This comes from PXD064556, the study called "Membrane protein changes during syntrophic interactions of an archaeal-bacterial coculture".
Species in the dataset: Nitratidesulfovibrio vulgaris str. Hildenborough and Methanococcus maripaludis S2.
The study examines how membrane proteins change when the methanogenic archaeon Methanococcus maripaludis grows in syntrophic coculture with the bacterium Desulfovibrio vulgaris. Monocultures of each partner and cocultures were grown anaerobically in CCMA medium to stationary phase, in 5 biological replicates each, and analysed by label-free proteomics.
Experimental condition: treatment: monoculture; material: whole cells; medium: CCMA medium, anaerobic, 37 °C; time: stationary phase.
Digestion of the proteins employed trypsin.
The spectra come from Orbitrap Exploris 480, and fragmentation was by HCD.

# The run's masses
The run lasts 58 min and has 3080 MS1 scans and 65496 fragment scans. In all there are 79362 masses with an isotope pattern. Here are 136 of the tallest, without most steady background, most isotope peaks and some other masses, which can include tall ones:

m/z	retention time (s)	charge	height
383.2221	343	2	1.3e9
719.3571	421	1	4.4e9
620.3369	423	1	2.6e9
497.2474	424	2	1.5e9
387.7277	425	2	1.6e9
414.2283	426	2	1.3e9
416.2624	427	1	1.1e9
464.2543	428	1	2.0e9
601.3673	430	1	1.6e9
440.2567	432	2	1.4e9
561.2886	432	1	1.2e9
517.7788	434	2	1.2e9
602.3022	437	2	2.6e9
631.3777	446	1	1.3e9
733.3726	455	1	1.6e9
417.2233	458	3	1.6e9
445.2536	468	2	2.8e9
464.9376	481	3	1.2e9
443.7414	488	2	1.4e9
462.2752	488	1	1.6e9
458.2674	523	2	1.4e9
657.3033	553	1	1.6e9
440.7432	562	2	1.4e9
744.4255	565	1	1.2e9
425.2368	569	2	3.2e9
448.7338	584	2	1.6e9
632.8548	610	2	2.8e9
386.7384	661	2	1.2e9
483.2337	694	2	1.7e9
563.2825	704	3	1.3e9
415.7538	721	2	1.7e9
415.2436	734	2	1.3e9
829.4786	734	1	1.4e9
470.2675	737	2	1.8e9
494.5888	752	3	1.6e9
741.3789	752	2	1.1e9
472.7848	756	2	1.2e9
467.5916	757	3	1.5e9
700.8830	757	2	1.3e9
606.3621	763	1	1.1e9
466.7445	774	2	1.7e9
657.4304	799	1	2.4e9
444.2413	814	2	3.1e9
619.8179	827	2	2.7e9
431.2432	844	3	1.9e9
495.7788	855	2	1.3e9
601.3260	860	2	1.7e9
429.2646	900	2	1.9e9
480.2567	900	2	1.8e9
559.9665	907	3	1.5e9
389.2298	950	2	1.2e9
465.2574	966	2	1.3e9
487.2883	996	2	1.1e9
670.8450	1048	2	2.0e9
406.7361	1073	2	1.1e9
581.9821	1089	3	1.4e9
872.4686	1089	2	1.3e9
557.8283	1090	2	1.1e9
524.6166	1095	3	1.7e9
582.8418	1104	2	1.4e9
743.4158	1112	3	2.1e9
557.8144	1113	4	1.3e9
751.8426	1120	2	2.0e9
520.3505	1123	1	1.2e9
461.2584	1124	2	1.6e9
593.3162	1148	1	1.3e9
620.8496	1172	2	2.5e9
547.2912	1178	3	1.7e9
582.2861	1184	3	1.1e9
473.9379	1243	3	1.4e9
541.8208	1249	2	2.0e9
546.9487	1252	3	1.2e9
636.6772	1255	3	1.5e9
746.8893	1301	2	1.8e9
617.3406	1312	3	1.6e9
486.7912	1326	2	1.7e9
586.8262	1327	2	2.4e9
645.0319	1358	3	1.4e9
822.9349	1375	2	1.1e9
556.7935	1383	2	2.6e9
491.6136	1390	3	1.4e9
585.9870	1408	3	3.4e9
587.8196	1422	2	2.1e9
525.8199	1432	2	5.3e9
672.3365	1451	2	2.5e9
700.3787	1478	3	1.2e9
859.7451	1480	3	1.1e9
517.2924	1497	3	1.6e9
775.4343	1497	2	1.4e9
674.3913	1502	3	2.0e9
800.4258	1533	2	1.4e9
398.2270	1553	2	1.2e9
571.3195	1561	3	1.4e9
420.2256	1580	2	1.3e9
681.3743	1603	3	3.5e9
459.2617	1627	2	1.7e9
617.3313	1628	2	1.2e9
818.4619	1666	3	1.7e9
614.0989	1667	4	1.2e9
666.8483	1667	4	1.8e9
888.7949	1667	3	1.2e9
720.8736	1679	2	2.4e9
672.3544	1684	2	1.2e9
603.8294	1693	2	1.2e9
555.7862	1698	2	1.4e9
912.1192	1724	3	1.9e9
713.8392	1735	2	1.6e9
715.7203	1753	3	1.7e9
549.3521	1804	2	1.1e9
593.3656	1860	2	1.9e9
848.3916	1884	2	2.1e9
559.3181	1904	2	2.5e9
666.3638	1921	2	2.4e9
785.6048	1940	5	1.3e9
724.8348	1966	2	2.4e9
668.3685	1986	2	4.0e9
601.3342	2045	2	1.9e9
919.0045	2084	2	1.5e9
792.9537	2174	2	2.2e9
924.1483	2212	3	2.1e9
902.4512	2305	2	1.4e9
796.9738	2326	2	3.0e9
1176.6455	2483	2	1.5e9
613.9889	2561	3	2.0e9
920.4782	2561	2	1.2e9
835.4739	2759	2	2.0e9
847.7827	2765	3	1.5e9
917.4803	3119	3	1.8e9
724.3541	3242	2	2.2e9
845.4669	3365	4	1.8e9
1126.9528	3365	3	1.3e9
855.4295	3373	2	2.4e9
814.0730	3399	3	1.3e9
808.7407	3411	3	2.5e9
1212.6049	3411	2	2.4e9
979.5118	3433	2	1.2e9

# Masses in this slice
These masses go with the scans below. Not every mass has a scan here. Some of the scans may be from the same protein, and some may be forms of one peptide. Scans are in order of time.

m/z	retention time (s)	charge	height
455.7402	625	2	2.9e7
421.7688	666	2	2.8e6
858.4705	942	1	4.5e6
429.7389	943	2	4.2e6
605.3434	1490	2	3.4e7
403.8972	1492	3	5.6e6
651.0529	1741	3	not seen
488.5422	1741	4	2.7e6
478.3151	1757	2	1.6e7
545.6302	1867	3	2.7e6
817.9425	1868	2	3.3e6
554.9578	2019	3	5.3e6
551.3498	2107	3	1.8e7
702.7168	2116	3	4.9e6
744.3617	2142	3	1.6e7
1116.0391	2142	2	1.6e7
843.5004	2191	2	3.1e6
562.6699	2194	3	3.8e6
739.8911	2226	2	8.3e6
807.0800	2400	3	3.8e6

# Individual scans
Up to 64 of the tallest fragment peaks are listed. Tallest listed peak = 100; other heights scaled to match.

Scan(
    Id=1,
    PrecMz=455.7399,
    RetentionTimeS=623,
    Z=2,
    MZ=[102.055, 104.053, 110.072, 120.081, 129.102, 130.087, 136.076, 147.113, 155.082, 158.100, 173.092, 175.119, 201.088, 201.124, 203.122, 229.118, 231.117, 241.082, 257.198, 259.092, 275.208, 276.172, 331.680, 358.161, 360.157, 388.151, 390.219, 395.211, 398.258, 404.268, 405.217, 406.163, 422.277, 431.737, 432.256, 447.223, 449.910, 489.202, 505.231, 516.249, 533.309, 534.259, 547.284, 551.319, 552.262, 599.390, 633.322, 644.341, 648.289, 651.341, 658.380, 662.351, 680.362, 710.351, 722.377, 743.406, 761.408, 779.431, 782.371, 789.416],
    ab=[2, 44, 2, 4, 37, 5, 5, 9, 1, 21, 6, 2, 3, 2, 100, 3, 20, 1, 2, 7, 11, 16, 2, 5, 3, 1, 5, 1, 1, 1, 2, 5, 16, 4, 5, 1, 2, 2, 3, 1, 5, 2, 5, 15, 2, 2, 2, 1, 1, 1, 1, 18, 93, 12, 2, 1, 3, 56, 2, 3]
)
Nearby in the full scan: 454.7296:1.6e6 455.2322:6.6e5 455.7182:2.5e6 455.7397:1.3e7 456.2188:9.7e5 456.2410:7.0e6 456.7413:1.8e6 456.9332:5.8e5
Labelled peaks: 102.06 immonium E | 104.05 immonium M | 120.08 immonium F | 129.10 y1-H2O+ | 130.09 y1-NH3+ | 147.11 y1+ | 201.12 int(VE-CO) | 203.12 a2+ | 229.12 int(VE) | 231.12 b2+ | 241.08 int(EE-H2O) | 257.20 y2-H2O+ | 259.09 int(EE) | 275.21 y2+ | 276.17 int(FK) | 331.68 y5-H2O++ | 358.16 int(VEE) | 360.16 b3+ | 388.15 int(EEF-H2O) | 390.22 y6++ | 404.27 y3-H2O+ | 405.22 int(EFK) | 406.16 int(EEF) | 422.28 y3+ | 447.22 precursor-NH3++ | 489.20 b4+ | 505.23 int(VEEF) | 533.31 y4-H2O+ | 534.26 int(EEFK) | 551.32 y4+ | 662.35 y5-H2O+ | 680.36 y5+ | 779.43 y6+
Sequences that fit: {"MVEEFKK": "99%"}

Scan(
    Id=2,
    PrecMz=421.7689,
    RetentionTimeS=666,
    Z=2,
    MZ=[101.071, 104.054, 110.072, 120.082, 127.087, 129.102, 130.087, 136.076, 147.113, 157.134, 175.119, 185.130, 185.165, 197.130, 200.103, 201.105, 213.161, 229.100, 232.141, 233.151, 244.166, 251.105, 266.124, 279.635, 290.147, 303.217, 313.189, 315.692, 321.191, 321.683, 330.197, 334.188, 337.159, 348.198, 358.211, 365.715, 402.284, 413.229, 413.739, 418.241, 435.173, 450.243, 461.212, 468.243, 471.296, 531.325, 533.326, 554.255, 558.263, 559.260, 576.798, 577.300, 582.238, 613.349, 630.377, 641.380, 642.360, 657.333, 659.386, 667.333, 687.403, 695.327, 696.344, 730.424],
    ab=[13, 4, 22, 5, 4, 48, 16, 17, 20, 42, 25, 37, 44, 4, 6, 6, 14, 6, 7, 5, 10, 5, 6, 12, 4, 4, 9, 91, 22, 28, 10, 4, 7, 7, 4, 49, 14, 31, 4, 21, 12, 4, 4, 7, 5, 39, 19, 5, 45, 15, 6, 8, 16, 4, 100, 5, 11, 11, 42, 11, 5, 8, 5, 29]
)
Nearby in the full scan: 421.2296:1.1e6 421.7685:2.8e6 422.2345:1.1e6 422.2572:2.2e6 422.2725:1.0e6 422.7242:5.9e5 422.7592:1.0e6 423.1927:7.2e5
Labelled peaks: 104.05 immonium M | 175.12 y1+ | 185.17 a2+ | 213.16 b2+ | 303.22 y2+ | 315.69 y5++ | 402.28 y3+ | 533.33 y4+ | 613.35 y5-NH3+ | 630.38 y5+
Sequences that fit: {"IVPMVKR": "85%"}

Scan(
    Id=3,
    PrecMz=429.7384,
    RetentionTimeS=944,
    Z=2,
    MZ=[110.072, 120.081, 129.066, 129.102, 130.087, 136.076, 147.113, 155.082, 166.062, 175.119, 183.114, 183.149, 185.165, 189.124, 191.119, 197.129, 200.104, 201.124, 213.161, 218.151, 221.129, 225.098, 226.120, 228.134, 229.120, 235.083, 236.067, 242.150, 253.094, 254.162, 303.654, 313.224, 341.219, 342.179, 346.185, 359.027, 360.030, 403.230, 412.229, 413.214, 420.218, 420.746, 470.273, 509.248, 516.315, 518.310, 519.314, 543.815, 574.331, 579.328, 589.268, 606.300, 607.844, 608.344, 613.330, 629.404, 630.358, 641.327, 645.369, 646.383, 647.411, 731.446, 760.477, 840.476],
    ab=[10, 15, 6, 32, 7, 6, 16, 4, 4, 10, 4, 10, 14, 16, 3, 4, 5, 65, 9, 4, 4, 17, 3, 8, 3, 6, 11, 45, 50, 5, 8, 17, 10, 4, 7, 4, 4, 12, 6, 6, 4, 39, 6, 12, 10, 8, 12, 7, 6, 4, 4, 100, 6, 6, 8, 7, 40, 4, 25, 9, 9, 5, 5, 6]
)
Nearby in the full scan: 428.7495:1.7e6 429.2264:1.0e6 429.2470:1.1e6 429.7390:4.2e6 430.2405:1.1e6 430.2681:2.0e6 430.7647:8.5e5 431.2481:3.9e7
Labelled peaks: 129.10 y1-H2O+ | 130.09 y1-NH3+ | 147.11 y1+ | 201.12 a2+ | 218.15 y2+ | 229.12 b2+ | 341.22 int(INL) | 342.18 int(NLN) | 403.23 y4+ | 413.21 int(NLNA) | 516.32 y5+ | 613.33 y6-NH3+ | 630.36 y6+ | 641.33 b6+
Sequences that fit: {"DINLNAAK": "99%"}

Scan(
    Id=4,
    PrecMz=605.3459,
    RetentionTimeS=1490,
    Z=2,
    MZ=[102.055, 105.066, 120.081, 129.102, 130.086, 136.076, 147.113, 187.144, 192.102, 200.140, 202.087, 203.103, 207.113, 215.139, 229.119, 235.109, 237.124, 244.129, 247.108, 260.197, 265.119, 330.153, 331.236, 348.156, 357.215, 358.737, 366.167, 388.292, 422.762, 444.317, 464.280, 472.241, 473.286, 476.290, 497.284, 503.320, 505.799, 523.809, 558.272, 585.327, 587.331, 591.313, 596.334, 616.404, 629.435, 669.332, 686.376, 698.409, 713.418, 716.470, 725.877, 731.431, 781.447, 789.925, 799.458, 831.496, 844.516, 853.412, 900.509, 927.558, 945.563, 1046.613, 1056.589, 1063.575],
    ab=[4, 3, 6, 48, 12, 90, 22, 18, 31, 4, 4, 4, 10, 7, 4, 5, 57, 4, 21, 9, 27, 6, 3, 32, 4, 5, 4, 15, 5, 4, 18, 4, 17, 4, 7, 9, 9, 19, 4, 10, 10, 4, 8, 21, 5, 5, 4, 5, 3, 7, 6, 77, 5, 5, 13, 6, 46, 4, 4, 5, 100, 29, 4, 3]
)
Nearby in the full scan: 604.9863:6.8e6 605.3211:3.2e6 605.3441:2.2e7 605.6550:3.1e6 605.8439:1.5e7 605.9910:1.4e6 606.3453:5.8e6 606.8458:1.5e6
Labelled peaks: 129.10 y1-H2O+ | 130.09 y1-NH3+ | 136.08 immonium Y | 147.11 y1+ | 187.14 int(TI-CO) | 203.10 int(TT) | 215.14 int(TI) | 229.12 int(ID) | 237.12 a2+ | 244.13 int(DK) | 247.11 b2-H2O+ | 260.20 y2+ | 265.12 b2+ | 348.16 b3-H2O+ | 357.22 y6-H2O++ | 366.17 b3+ | 388.29 y3+ | 422.76 y7++ | 464.28 y8-H2O++ | 472.24 int(DLDK) | 473.29 y8++ | 503.32 y4+ | 523.81 y9++ | 596.33 precursor-H2O++ | 616.40 y5+ | 713.42 y6-H2O+ | 731.43 y6+ | 844.52 y7+ | 927.56 y8-H2O+ | 945.56 y8+ | 1046.61 y9+ | 1063.58 b9+
Sequences that fit: {"YTTIDLDKLK": "99%"}

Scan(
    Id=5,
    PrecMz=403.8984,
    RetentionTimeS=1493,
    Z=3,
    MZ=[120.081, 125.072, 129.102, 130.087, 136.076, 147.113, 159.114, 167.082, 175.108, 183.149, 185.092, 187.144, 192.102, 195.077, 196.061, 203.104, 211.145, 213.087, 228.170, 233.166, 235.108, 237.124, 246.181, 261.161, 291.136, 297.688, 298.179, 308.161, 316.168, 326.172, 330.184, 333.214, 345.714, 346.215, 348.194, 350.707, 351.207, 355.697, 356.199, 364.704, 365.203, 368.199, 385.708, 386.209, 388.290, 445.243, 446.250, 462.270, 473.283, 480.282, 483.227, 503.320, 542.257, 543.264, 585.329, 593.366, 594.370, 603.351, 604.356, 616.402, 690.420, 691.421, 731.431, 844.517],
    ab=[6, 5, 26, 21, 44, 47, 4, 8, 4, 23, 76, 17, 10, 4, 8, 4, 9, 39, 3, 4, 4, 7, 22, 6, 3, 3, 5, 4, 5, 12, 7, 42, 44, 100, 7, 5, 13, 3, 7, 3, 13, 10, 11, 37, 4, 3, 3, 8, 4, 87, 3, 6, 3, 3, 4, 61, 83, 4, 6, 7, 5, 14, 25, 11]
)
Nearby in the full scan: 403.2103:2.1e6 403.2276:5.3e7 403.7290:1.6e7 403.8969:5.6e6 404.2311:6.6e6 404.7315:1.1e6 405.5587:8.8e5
The same neutral mass as scan 4, at another charge and at about the same time. Shared peaks include that scan's y1+, y3+, y4+, y5+, y6+, y7+ and y8++.
Labelled peaks: 129.10 y1-H2O+ | 130.09 y1-NH3+ | 136.08 immonium Y | 147.11 y1+ | 237.12 a2+ | 388.29 y3+ | 473.28 y8++ | 503.32 y4+ | 616.40 y5+ | 731.43 y6+ | 844.52 y7+
Sequences that fit: {"YTTIDLDKLK": "99%"}
Likely also present: DPIFSVK (2+, m/z 403.23): 213.09 b2+ | 246.18 y2+ | 326.17 b3+ | 333.21 y3+ | 480.28 y4+ | 593.37 y5+ | 690.42 y6+

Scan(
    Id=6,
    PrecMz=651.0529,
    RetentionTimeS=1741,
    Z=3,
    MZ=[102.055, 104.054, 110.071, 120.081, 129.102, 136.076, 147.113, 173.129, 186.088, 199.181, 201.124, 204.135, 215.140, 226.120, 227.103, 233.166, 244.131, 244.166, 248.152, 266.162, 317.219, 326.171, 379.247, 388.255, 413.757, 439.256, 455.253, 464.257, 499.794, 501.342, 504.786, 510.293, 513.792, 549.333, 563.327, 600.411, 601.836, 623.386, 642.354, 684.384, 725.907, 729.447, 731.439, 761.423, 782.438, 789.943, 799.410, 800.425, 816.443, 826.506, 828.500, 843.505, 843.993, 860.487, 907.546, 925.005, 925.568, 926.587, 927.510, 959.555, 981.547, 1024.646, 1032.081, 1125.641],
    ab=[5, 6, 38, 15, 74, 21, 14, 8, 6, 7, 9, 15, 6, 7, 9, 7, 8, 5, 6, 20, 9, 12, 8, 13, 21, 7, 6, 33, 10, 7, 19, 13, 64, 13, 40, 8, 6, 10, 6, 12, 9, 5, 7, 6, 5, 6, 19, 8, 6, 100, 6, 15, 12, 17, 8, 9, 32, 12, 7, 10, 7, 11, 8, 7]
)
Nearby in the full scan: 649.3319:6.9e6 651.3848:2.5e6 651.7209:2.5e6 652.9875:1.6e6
Labelled peaks: 102.06 immonium E | 110.07 immonium H | 120.08 immonium F | 129.10 y1-H2O+ | 147.11 y1+ | 173.13 int(IS-CO) | 201.12 int(IS) | 204.14 y2+ | 227.10 int(PE) | 244.13 int(DK) | 248.15 b2-H2O+ | 266.16 b2+ | 317.22 y3+ | 326.17 int(VPE) | 379.25 b3+ | 388.26 y4+ | 413.76 y8++ | 439.26 int(PEVI) | 455.25 b8-H2O++ | 464.26 b8++ | 501.34 y5+ | 504.79 b9-H2O++ | 510.29 int(PEVIA) | 513.79 b9++ | 563.33 b10++ | 600.41 y6+ | 684.38 b6+ | 725.91 b13++ | 729.45 y7+ | 799.41 b7+ | 826.51 y8+ | 843.51 y16++ | 907.55 y17++ | 925.57 y9+ | 927.51 b8+ | 1024.65 y10+ | 1125.64 b10+
Sequences that fit: {"HKISFADKVVPEVIALGK": "99%"}

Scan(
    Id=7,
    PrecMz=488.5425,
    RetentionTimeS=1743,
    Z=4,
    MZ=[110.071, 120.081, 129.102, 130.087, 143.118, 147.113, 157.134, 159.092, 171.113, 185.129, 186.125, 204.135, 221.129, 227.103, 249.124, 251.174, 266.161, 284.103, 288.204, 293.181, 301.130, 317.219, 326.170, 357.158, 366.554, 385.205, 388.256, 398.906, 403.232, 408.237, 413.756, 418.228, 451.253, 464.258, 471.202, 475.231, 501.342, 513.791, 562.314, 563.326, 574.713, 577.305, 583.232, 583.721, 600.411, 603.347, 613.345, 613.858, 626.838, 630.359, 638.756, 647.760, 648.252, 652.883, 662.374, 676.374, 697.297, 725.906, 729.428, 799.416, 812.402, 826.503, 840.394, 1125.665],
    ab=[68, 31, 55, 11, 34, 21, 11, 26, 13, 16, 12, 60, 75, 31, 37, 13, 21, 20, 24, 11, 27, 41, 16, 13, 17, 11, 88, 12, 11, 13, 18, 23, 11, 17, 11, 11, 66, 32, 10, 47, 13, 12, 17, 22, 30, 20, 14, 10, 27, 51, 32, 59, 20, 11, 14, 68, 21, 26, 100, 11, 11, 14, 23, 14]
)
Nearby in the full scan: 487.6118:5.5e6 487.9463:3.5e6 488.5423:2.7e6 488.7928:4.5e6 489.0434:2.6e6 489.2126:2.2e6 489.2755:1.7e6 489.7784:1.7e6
The same neutral mass as scan 6, in a different charge state and at about the same time. The peaks in common include that scan's y1+, y2+, y3+, y4+, y5+, y6+, y8+ and y8++.
Labelled peaks: 110.07 immonium H | 120.08 immonium F | 129.10 y1-H2O+ | 130.09 y1-NH3+ | 143.12 int(LG-CO) | 147.11 y1+ | 157.13 int(IA-CO) | 171.11 int(LG) | 185.13 int(IA) | 186.13 y2-H2O+ | 204.14 y2+ | 227.10 int(PE) | 251.17 y5++ | 266.16 b2+ | 317.22 y3+ | 326.17 int(VPE) | 388.26 y4+ | 408.24 b11+++ | 413.76 y8++ | 451.25 b12+++ | 464.26 b8++ | 501.34 y5+ | 513.79 b9++ | 563.33 b10++ | 600.41 y6+ | 613.35 b5+ | 676.37 b12++ | 725.91 b13++ | 799.42 b7+ | 826.50 y8+
Sequences that fit: {"HKISFADKVVPEVIALGK": "99%"}

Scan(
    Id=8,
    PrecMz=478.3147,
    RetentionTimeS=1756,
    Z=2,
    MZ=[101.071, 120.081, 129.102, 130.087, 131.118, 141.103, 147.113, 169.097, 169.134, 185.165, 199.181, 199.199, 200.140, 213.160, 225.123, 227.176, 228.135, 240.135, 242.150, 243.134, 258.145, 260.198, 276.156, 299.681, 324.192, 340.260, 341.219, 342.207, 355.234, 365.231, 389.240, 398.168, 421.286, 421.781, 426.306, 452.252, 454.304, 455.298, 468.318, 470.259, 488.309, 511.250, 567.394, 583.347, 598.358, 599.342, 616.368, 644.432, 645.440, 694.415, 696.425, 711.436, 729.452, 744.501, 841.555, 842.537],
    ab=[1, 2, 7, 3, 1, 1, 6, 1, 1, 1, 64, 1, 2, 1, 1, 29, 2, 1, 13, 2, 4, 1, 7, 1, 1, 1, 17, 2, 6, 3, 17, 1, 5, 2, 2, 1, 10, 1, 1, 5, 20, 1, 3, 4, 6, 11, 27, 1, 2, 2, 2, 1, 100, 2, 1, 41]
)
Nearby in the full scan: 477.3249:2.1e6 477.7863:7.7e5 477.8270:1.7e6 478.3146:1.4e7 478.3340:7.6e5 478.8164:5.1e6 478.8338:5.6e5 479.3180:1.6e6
Labelled peaks: 101.07 immonium Q | 129.10 y1-H2O+ | 130.09 y1-NH3+ | 147.11 y1+ | 185.17 int(VL-CO) | 199.18 a2+ | 200.14 int(QV-CO) | 213.16 int(VL) | 225.12 int(LE-H2O) | 227.18 b2+ | 228.14 int(QV) | 242.15 int(IQ) | 243.13 int(LE) | 258.15 y2-H2O+ | 276.16 y2+ | 299.68 y5-H2O++ | 340.26 b3+ | 341.22 int(IQV) | 355.23 int(LIQ) | 365.23 y6++ | 389.24 y3+ | 454.30 int(LIQV) | 468.32 b4+ | 470.26 int(QVLE) | 488.31 y4+ | 598.36 y5-H2O+ | 599.34 y5-NH3+ | 616.37 y5+ | 711.44 y6-H2O+ | 729.45 y6+ | 842.54 y7+
Sequences that fit: {"ILIQVLEK": "99%"}

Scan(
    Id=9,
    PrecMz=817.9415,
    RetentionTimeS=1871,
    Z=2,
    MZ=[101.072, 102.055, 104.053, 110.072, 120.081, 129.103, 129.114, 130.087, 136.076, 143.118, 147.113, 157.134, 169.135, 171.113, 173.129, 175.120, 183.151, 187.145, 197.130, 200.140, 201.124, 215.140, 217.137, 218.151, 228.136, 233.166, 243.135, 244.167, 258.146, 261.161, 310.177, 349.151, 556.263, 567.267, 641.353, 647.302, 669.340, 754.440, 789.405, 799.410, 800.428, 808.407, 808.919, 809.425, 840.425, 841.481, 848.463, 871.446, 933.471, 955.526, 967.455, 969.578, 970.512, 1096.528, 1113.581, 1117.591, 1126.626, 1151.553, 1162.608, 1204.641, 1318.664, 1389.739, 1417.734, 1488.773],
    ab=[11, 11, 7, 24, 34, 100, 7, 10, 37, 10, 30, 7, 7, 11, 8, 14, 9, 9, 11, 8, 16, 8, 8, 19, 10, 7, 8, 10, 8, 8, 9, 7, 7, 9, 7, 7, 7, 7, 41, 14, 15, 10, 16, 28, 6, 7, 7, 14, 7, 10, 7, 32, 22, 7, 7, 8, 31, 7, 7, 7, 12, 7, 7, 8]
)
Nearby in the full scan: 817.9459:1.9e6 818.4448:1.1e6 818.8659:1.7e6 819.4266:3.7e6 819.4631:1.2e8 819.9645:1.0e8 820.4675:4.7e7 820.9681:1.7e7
Labelled peaks: 102.06 immonium E | 104.05 immonium M | 120.08 immonium F | 129.10 y1-H2O+ | 129.11 a1+ | 130.09 y1-NH3+ | 147.11 y1+ | 200.14 y2-H2O+ | 201.12 y2-NH3+ | 218.15 y2+ | 228.14 int(GVA) | 349.15 int(FSGG) | 809.43 precursor-NH3++ | 871.45 b7+ | 970.51 b8+ | 1117.59 b9+ | 1318.66 b12+ | 1389.74 a13+ | 1417.73 b13+ | 1488.77 b14+
Sequences that fit: {"RMNLENIVFSGGVAK": "90%"}

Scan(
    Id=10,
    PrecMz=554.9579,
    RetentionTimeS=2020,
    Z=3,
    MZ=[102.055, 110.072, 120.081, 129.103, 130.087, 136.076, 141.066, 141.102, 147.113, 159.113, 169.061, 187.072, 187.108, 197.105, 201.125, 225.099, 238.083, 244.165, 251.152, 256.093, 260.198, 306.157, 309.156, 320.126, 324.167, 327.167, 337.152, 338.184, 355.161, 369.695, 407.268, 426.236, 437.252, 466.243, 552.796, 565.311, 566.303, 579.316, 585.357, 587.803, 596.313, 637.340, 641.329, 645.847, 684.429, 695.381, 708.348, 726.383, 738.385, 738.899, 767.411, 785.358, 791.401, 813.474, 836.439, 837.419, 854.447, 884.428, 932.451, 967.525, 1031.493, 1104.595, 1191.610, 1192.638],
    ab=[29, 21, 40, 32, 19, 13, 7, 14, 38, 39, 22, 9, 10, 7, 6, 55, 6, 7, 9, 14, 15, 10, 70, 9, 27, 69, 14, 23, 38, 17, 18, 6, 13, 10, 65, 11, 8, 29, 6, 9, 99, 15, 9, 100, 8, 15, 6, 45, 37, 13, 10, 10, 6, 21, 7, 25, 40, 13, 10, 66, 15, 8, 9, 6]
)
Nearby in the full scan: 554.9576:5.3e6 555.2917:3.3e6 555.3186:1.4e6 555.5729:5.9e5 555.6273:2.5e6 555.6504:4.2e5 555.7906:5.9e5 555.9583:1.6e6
Labelled peaks: 102.06 a1+ | 110.07 immonium H | 120.08 immonium F | 129.10 y1-H2O+ | 130.09 y1-NH3+ | 147.11 y1+ | 159.11 int(SV-CO) | 169.06 b2-H2O+ | 187.07 b2+ | 187.11 int(SV) | 197.11 int(SH-CO) | 225.10 int(SH) | 251.15 int(HL) | 256.09 b3-H2O+ | 260.20 y2+ | 306.16 int(VSH-H2O) | 320.13 int(FGD) | 324.17 int(VSH) | 338.18 int(SHL) | 355.16 b4-H2O+ | 407.27 y3+ | 437.25 int(VSHL) | 466.24 int(SHLQ) | 552.80 y9++ | 579.32 y5+ | 587.80 y10-NH3++ | 596.31 y10++ | 637.34 y11-NH3++ | 645.85 y11++ | 695.38 y12++ | 726.38 y6+ | 738.90 y13++ | 767.41 y14++ | 791.40 b8-H2O+ | 836.44 y7-H2O+ | 837.42 y7-NH3+ | 854.45 y7+ | 967.53 y8+ | 1104.60 y9+ | 1191.61 y10+
Sequences that fit: {"EGSVVSHLQFGDFIK": "99%"}

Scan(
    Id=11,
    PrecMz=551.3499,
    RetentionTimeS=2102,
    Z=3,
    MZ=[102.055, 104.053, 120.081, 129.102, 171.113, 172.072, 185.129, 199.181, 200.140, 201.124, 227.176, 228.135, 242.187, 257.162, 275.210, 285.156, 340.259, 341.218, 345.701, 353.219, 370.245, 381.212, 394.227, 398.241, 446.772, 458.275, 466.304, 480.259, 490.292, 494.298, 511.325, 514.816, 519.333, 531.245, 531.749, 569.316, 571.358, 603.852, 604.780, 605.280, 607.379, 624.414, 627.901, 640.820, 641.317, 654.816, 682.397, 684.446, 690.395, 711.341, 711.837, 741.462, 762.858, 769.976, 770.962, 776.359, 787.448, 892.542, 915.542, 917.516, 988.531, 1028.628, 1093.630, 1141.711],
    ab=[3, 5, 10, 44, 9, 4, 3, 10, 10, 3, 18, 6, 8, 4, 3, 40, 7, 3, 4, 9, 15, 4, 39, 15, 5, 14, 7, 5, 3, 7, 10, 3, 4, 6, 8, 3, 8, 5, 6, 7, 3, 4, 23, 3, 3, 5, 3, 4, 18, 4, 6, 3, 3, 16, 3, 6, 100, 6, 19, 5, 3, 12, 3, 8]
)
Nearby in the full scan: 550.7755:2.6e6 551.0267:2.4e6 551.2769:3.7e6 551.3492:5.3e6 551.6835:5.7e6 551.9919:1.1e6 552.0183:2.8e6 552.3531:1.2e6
Labelled peaks: nothing assigned
Sequences that fit: no confident match

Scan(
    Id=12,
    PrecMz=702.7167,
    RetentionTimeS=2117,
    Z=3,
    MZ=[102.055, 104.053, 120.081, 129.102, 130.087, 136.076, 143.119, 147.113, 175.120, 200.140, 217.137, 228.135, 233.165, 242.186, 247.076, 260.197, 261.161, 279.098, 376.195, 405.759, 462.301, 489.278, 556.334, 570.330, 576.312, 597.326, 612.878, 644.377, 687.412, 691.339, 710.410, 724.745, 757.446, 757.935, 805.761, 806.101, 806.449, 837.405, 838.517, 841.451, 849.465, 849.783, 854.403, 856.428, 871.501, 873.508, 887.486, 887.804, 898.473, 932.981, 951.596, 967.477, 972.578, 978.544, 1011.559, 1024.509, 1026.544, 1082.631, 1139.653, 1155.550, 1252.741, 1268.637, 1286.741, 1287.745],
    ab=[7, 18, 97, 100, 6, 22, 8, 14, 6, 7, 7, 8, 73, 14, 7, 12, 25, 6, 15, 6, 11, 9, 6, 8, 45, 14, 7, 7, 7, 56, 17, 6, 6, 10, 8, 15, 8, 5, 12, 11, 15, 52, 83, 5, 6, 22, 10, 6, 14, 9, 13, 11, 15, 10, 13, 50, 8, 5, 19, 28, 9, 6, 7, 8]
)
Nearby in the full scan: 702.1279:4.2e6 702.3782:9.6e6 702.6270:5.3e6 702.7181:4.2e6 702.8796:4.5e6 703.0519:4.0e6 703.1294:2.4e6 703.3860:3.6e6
Labelled peaks: 102.06 immonium E | 104.05 immonium M | 136.08 immonium Y | 175.12 y1+ | 242.19 b2+ | 376.20 y3+ | 489.28 y4+ | 570.33 b10++ | 576.31 y5+ | 597.33 int(PKEEI) | 691.34 y6+ | 710.41 int(PKEEII) | 854.40 y7+ | 932.98 y16++ | 951.60 b8+ | 1024.51 y9+ | 1082.63 b9+ | 1139.65 b10+ | 1155.55 y10+ | 1252.74 b11+ | 1268.64 y11+
Sequences that fit: {"KIPKEEIIMGIYDSISNR": "99%"}

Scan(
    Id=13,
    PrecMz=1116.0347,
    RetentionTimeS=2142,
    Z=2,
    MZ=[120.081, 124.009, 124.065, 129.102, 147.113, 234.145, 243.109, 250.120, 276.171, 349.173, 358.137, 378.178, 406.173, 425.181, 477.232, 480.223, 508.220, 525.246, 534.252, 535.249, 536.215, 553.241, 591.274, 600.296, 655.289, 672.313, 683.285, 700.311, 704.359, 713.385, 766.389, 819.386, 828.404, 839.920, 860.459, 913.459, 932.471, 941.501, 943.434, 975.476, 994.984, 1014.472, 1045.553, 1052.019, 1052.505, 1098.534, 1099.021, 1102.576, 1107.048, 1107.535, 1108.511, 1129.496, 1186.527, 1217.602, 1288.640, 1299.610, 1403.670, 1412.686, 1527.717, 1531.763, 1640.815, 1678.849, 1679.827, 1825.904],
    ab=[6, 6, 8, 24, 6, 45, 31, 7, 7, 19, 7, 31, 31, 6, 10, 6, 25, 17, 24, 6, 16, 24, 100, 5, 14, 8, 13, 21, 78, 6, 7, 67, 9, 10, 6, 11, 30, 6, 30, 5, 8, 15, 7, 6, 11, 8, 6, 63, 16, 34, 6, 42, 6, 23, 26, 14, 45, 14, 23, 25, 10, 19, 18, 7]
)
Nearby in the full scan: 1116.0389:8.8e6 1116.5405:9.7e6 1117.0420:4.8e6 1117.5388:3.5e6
Labelled peaks: 120.08 immonium F | 129.10 y1-H2O+ | 147.11 y1+ | 234.15 y2+ | 243.11 b3+ | 276.17 int(FK) | 349.17 y3+ | 358.14 int(GGQD) | 378.18 a4+ | 406.17 b4+ | 425.18 int(NYF) | 477.23 y4+ | 525.25 a5+ | 534.25 y5+ | 536.22 b5-NH3+ | 553.24 b5+ | 591.27 y6+ | 600.30 y12-H2O++ | 672.31 a6+ | 683.29 b6-NH3+ | 700.31 b6+ | 704.36 y7+ | 766.39 y15++ | 819.39 y8+ | 828.40 b7+ | 839.92 y16++ | 913.46 y17++ | 932.47 y9+ | 943.43 b8+ | 994.98 y18++ | 1014.47 b9+ | 1045.55 y10+ | 1102.58 y11+ | 1129.50 b10+ | 1186.53 b11+ | 1217.60 y12+ | 1288.64 y13+ | 1299.61 b12+ | 1403.67 y14+ | 1412.69 b13+ | 1527.72 b14+ | 1531.76 y15+ | 1825.90 y17+
Sequences that fit: {"GANYFFKDADGLIDIGGQDSK": "99%"}

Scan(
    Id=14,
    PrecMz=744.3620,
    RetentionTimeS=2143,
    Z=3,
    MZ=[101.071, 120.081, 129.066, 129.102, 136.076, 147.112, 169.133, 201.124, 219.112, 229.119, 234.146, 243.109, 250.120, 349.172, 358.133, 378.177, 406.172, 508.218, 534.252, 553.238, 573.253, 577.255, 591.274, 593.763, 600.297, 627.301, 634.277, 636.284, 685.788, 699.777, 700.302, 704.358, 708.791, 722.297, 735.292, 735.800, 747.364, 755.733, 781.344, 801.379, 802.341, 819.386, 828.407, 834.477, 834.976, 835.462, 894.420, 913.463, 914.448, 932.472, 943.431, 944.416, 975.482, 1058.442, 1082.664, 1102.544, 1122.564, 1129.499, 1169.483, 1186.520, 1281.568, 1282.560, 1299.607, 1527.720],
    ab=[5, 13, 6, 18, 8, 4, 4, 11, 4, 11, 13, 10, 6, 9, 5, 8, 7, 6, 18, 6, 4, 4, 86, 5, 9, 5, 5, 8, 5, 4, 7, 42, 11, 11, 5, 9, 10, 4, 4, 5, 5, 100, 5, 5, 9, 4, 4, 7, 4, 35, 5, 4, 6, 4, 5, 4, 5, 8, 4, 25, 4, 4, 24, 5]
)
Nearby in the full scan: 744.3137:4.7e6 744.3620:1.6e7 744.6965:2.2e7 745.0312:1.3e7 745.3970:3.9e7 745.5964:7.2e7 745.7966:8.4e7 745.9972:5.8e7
The same neutral mass as scan 13, in a different charge state and at about the same time. Shared peaks include that scan's y2+, y3+, y5+, y6+, y7+, y8+, y9+ and y17++.
Labelled peaks: 101.07 a2+ | 120.08 immonium F | 129.07 b2+ | 129.10 y1-H2O+ | 136.08 immonium Y | 147.11 y1+ | 201.12 int(ID-CO) | 229.12 int(ID) | 234.15 y2+ | 243.11 b3+ | 349.17 y3+ | 378.18 a4+ | 406.17 b4+ | 534.25 y5+ | 553.24 b5+ | 591.27 y6+ | 593.76 b11++ | 600.30 y12-H2O++ | 700.30 b6+ | 704.36 y7+ | 801.38 y8-H2O+ | 819.39 y8+ | 828.41 b7+ | 913.46 y17++ | 932.47 y9+ | 943.43 b8+ | 1129.50 b10+ | 1169.48 b11-NH3+ | 1186.52 b11+ | 1299.61 b12+ | 1527.72 b14+
Sequences that fit: {"GANYFFKDADGLIDIGGQDSK": "99%"}

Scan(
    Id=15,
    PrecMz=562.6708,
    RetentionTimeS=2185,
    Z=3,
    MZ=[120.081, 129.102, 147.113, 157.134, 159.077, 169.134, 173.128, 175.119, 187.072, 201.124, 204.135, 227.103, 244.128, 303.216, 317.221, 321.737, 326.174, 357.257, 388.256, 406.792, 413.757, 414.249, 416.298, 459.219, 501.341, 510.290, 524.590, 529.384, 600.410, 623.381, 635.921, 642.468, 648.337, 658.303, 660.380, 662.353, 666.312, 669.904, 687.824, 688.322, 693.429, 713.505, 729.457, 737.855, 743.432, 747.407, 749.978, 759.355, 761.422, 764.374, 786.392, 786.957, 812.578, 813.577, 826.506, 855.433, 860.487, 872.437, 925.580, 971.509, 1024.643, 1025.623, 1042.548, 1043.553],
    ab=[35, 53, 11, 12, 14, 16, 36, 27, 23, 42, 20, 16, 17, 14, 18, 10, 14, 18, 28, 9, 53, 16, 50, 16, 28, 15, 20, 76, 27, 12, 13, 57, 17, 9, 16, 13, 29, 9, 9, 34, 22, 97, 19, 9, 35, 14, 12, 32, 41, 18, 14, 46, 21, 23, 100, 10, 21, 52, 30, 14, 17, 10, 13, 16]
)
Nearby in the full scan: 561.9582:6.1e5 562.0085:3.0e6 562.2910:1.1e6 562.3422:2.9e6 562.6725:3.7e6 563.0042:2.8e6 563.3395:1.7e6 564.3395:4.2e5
Against scan 6, the neutral mass is about 265.15 Da lighter. Recurring here: that scan's y4+, y5+, y6+, y7+, y8+, y8++, y9+ and y10+. Moved by the same mass: scan 6's b8+ to 662.35 (b6+ here), b10+ to 860.49 (b8+ here).
Labelled peaks: 120.08 immonium F | 129.10 y1-H2O+ | 147.11 y1+ | 173.13 a2+ | 201.12 b2+ | 204.14 y2+ | 317.22 y3+ | 326.17 int(VPE) | 388.26 y4+ | 413.76 y8++ | 501.34 y5+ | 510.29 int(PEVIA) | 600.41 y6+ | 623.38 int(PEVIAL) | 662.35 b6+ | 669.90 y13++ | 729.46 y7+ | 743.43 y14++ | 761.42 b7+ | 786.96 y15++ | 826.51 y8+ | 860.49 b8+ | 925.58 y9+ | 1024.64 y10+
Sequences that fit: {"ISFADKVVPEVIALGK": "99%"}

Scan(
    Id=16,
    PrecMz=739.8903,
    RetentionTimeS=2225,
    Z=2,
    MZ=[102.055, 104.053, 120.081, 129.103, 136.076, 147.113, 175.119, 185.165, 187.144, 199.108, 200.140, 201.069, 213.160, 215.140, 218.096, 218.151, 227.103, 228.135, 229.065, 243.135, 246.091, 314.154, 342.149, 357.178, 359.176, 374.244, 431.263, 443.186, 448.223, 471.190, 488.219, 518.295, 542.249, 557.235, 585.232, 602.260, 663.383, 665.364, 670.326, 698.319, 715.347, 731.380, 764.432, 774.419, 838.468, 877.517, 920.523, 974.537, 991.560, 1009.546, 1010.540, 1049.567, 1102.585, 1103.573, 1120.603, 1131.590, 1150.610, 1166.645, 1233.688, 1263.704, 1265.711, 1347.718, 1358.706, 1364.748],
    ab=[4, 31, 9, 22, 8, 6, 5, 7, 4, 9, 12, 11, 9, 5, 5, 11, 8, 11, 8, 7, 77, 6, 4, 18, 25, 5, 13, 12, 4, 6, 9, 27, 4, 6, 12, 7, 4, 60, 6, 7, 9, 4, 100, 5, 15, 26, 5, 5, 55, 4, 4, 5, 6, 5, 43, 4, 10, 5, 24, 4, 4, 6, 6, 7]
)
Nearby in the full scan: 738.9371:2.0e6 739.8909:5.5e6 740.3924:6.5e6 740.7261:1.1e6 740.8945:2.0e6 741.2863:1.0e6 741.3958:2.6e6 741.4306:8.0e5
Compared with scan 9, this peptide measures about 156.10 Da lighter. Recurring here: that scan's y1+ and y2+. Shifted by that mass: that scan's b7+ to 715.35 (b6+ here).
Labelled peaks: 102.06 immonium E | 104.05 immonium M | 120.08 immonium F | 129.10 y1-H2O+ | 147.11 y1+ | 185.17 int(IV-CO) | 200.14 y2-H2O+ | 213.16 int(IV) | 215.14 int(LE-CO) | 218.10 a2+ | 218.15 y2+ | 228.14 int(NL) | 229.07 b2-NH3+ | 243.14 int(LE) | 246.09 b2+ | 342.15 b3-NH3+ | 357.18 int(NLE) | 359.18 b3+ | 374.24 y4+ | 431.26 y5+ | 471.19 b4-NH3+ | 488.22 b4+ | 518.30 y6+ | 585.23 b5-NH3+ | 602.26 b5+ | 665.36 y7+ | 698.32 b6-NH3+ | 715.35 b6+ | 731.38 precursor-NH3++ | 764.43 y8+ | 877.52 y9+ | 974.54 y10-NH3+ | 991.56 y10+ | 1102.59 y11-H2O+ | 1103.57 y11-NH3+ | 1120.60 y11+ | 1233.69 y12+
Sequences that fit: {"MNLENIVFSGGVAK": "99%"}

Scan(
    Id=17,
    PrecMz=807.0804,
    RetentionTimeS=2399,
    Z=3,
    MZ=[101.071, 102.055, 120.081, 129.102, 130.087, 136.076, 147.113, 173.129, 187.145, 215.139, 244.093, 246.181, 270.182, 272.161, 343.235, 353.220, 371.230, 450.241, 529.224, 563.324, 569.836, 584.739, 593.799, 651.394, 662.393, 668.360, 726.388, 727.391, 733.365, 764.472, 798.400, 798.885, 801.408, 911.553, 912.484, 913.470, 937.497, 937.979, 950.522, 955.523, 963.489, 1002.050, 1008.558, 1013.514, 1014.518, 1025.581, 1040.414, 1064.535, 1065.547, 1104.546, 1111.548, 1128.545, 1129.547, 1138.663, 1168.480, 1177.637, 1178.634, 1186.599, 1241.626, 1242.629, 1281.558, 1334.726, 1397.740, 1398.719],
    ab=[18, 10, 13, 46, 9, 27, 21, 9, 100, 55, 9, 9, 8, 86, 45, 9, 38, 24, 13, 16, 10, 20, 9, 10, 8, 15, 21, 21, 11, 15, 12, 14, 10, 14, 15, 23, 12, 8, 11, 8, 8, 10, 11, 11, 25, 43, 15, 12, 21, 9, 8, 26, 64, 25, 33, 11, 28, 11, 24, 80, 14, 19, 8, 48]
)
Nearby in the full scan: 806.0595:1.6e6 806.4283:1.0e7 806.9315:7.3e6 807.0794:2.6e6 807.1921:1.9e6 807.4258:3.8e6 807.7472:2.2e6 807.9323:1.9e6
Labelled peaks: 101.07 immonium Q | 102.06 immonium E | 120.08 immonium F | 129.10 y1-H2O+ | 130.09 y1-NH3+ | 136.08 immonium Y | 147.11 y1+ | 246.18 y2+ | 529.22 b5-NH3+ | 569.84 y9++ | 584.74 b10++ | 651.39 y5+ | 764.47 y6+ | 801.41 precursor-NH3+++ | 911.55 y7+ | 937.50 y15++ | 1008.56 y8-NH3+ | 1025.58 y8+ | 1040.41 b9+ | 1128.55 b19-NH3++ | 1138.66 y9+ | 1168.48 b10+ | 1281.56 b11+
Sequences that fit: {"SSNEKYDSEQIINFINKYVK": "99%"}
Likely also present: TLGVIDTWYLGM(ox)VK (2+, m/z 806.43): 215.14 b2+ | 272.16 b3+ | 371.23 b4+ | 450.24 y4+ | 563.32 y5+ | 726.39 y6+ | 1013.51 y8+ | 1241.63 y10+

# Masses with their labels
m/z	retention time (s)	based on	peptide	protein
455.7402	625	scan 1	MVEEFKK	2-hydroxyglutaryl-CoA dehydratase (Component A) related protein (Q6M0C2)
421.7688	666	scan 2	IVPMVKR	2-hydroxyglutaryl-CoA dehydratase (Component A) related protein (Q6M0C2)
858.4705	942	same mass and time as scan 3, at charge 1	DINLNAAK	iorB1
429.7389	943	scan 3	DINLNAAK	iorB1
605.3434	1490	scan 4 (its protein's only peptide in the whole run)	YTTIDLDKLK	tRNA(Ile2) C34 agmatinyltransferase TiaS (A0A2L1C845) (rests on one peptide)
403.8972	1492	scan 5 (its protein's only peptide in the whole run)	YTTIDLDKLK	tRNA(Ile2) C34 agmatinyltransferase TiaS (A0A2L1C845) (rests on one peptide)
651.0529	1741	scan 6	HKISFADKVVPEVIALGK	2-hydroxyglutaryl-CoA dehydratase (Component A) related protein (Q6M0C2)
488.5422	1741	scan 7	HKISFADKVVPEVIALGK	2-hydroxyglutaryl-CoA dehydratase (Component A) related protein (Q6M0C2)
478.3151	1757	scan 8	ILIQVLEK	2-hydroxyglutaryl-CoA dehydratase (Component A) related protein (Q6M0C2)
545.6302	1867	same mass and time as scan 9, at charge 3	RMNLENIVFSGGVAK	2-hydroxyglutaryl-CoA dehydratase (Component A) related protein (Q6M0C2)
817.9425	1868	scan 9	RMNLENIVFSGGVAK	2-hydroxyglutaryl-CoA dehydratase (Component A) related protein (Q6M0C2)
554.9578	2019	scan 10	EGSVVSHLQFGDFIK	iorB1
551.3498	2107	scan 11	no label	-
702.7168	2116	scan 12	KIPKEEIIMGIYDSISNR	2-hydroxyglutaryl-CoA dehydratase (Component A) related protein (Q6M0C2)
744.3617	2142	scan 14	GANYFFKDADGLIDIGGQDSK	2-hydroxyglutaryl-CoA dehydratase (Component A) related protein (Q6M0C2)
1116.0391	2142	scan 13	GANYFFKDADGLIDIGGQDSK	2-hydroxyglutaryl-CoA dehydratase (Component A) related protein (Q6M0C2)
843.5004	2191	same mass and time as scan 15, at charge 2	ISFADKVVPEVIALGK	2-hydroxyglutaryl-CoA dehydratase (Component A) related protein (Q6M0C2)
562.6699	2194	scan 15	ISFADKVVPEVIALGK	2-hydroxyglutaryl-CoA dehydratase (Component A) related protein (Q6M0C2)
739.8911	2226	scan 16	MNLENIVFSGGVAK	2-hydroxyglutaryl-CoA dehydratase (Component A) related protein (Q6M0C2)
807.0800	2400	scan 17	SSNEKYDSEQIINFINKYVK	iorB1

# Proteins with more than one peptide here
- Scans 1, 2, 6, 7, 8, 9, 12, 13, 14, 15 and 16: 9 peptides of 2-hydroxyglutaryl-CoA dehydratase (Component A) related protein (MMP0349, Q6M0C2). These scans cover residues 42-48, 63-101, 170-208 and 211-218 of its 246 residues.
- Scans 3, 10 and 17: 3 peptides of Indolepyruvate oxidoreductase subunit beta 1 (iorB1, Q6M0F6). These scans cover residues 45-59, 105-124 and 179-186 of its 199 residues.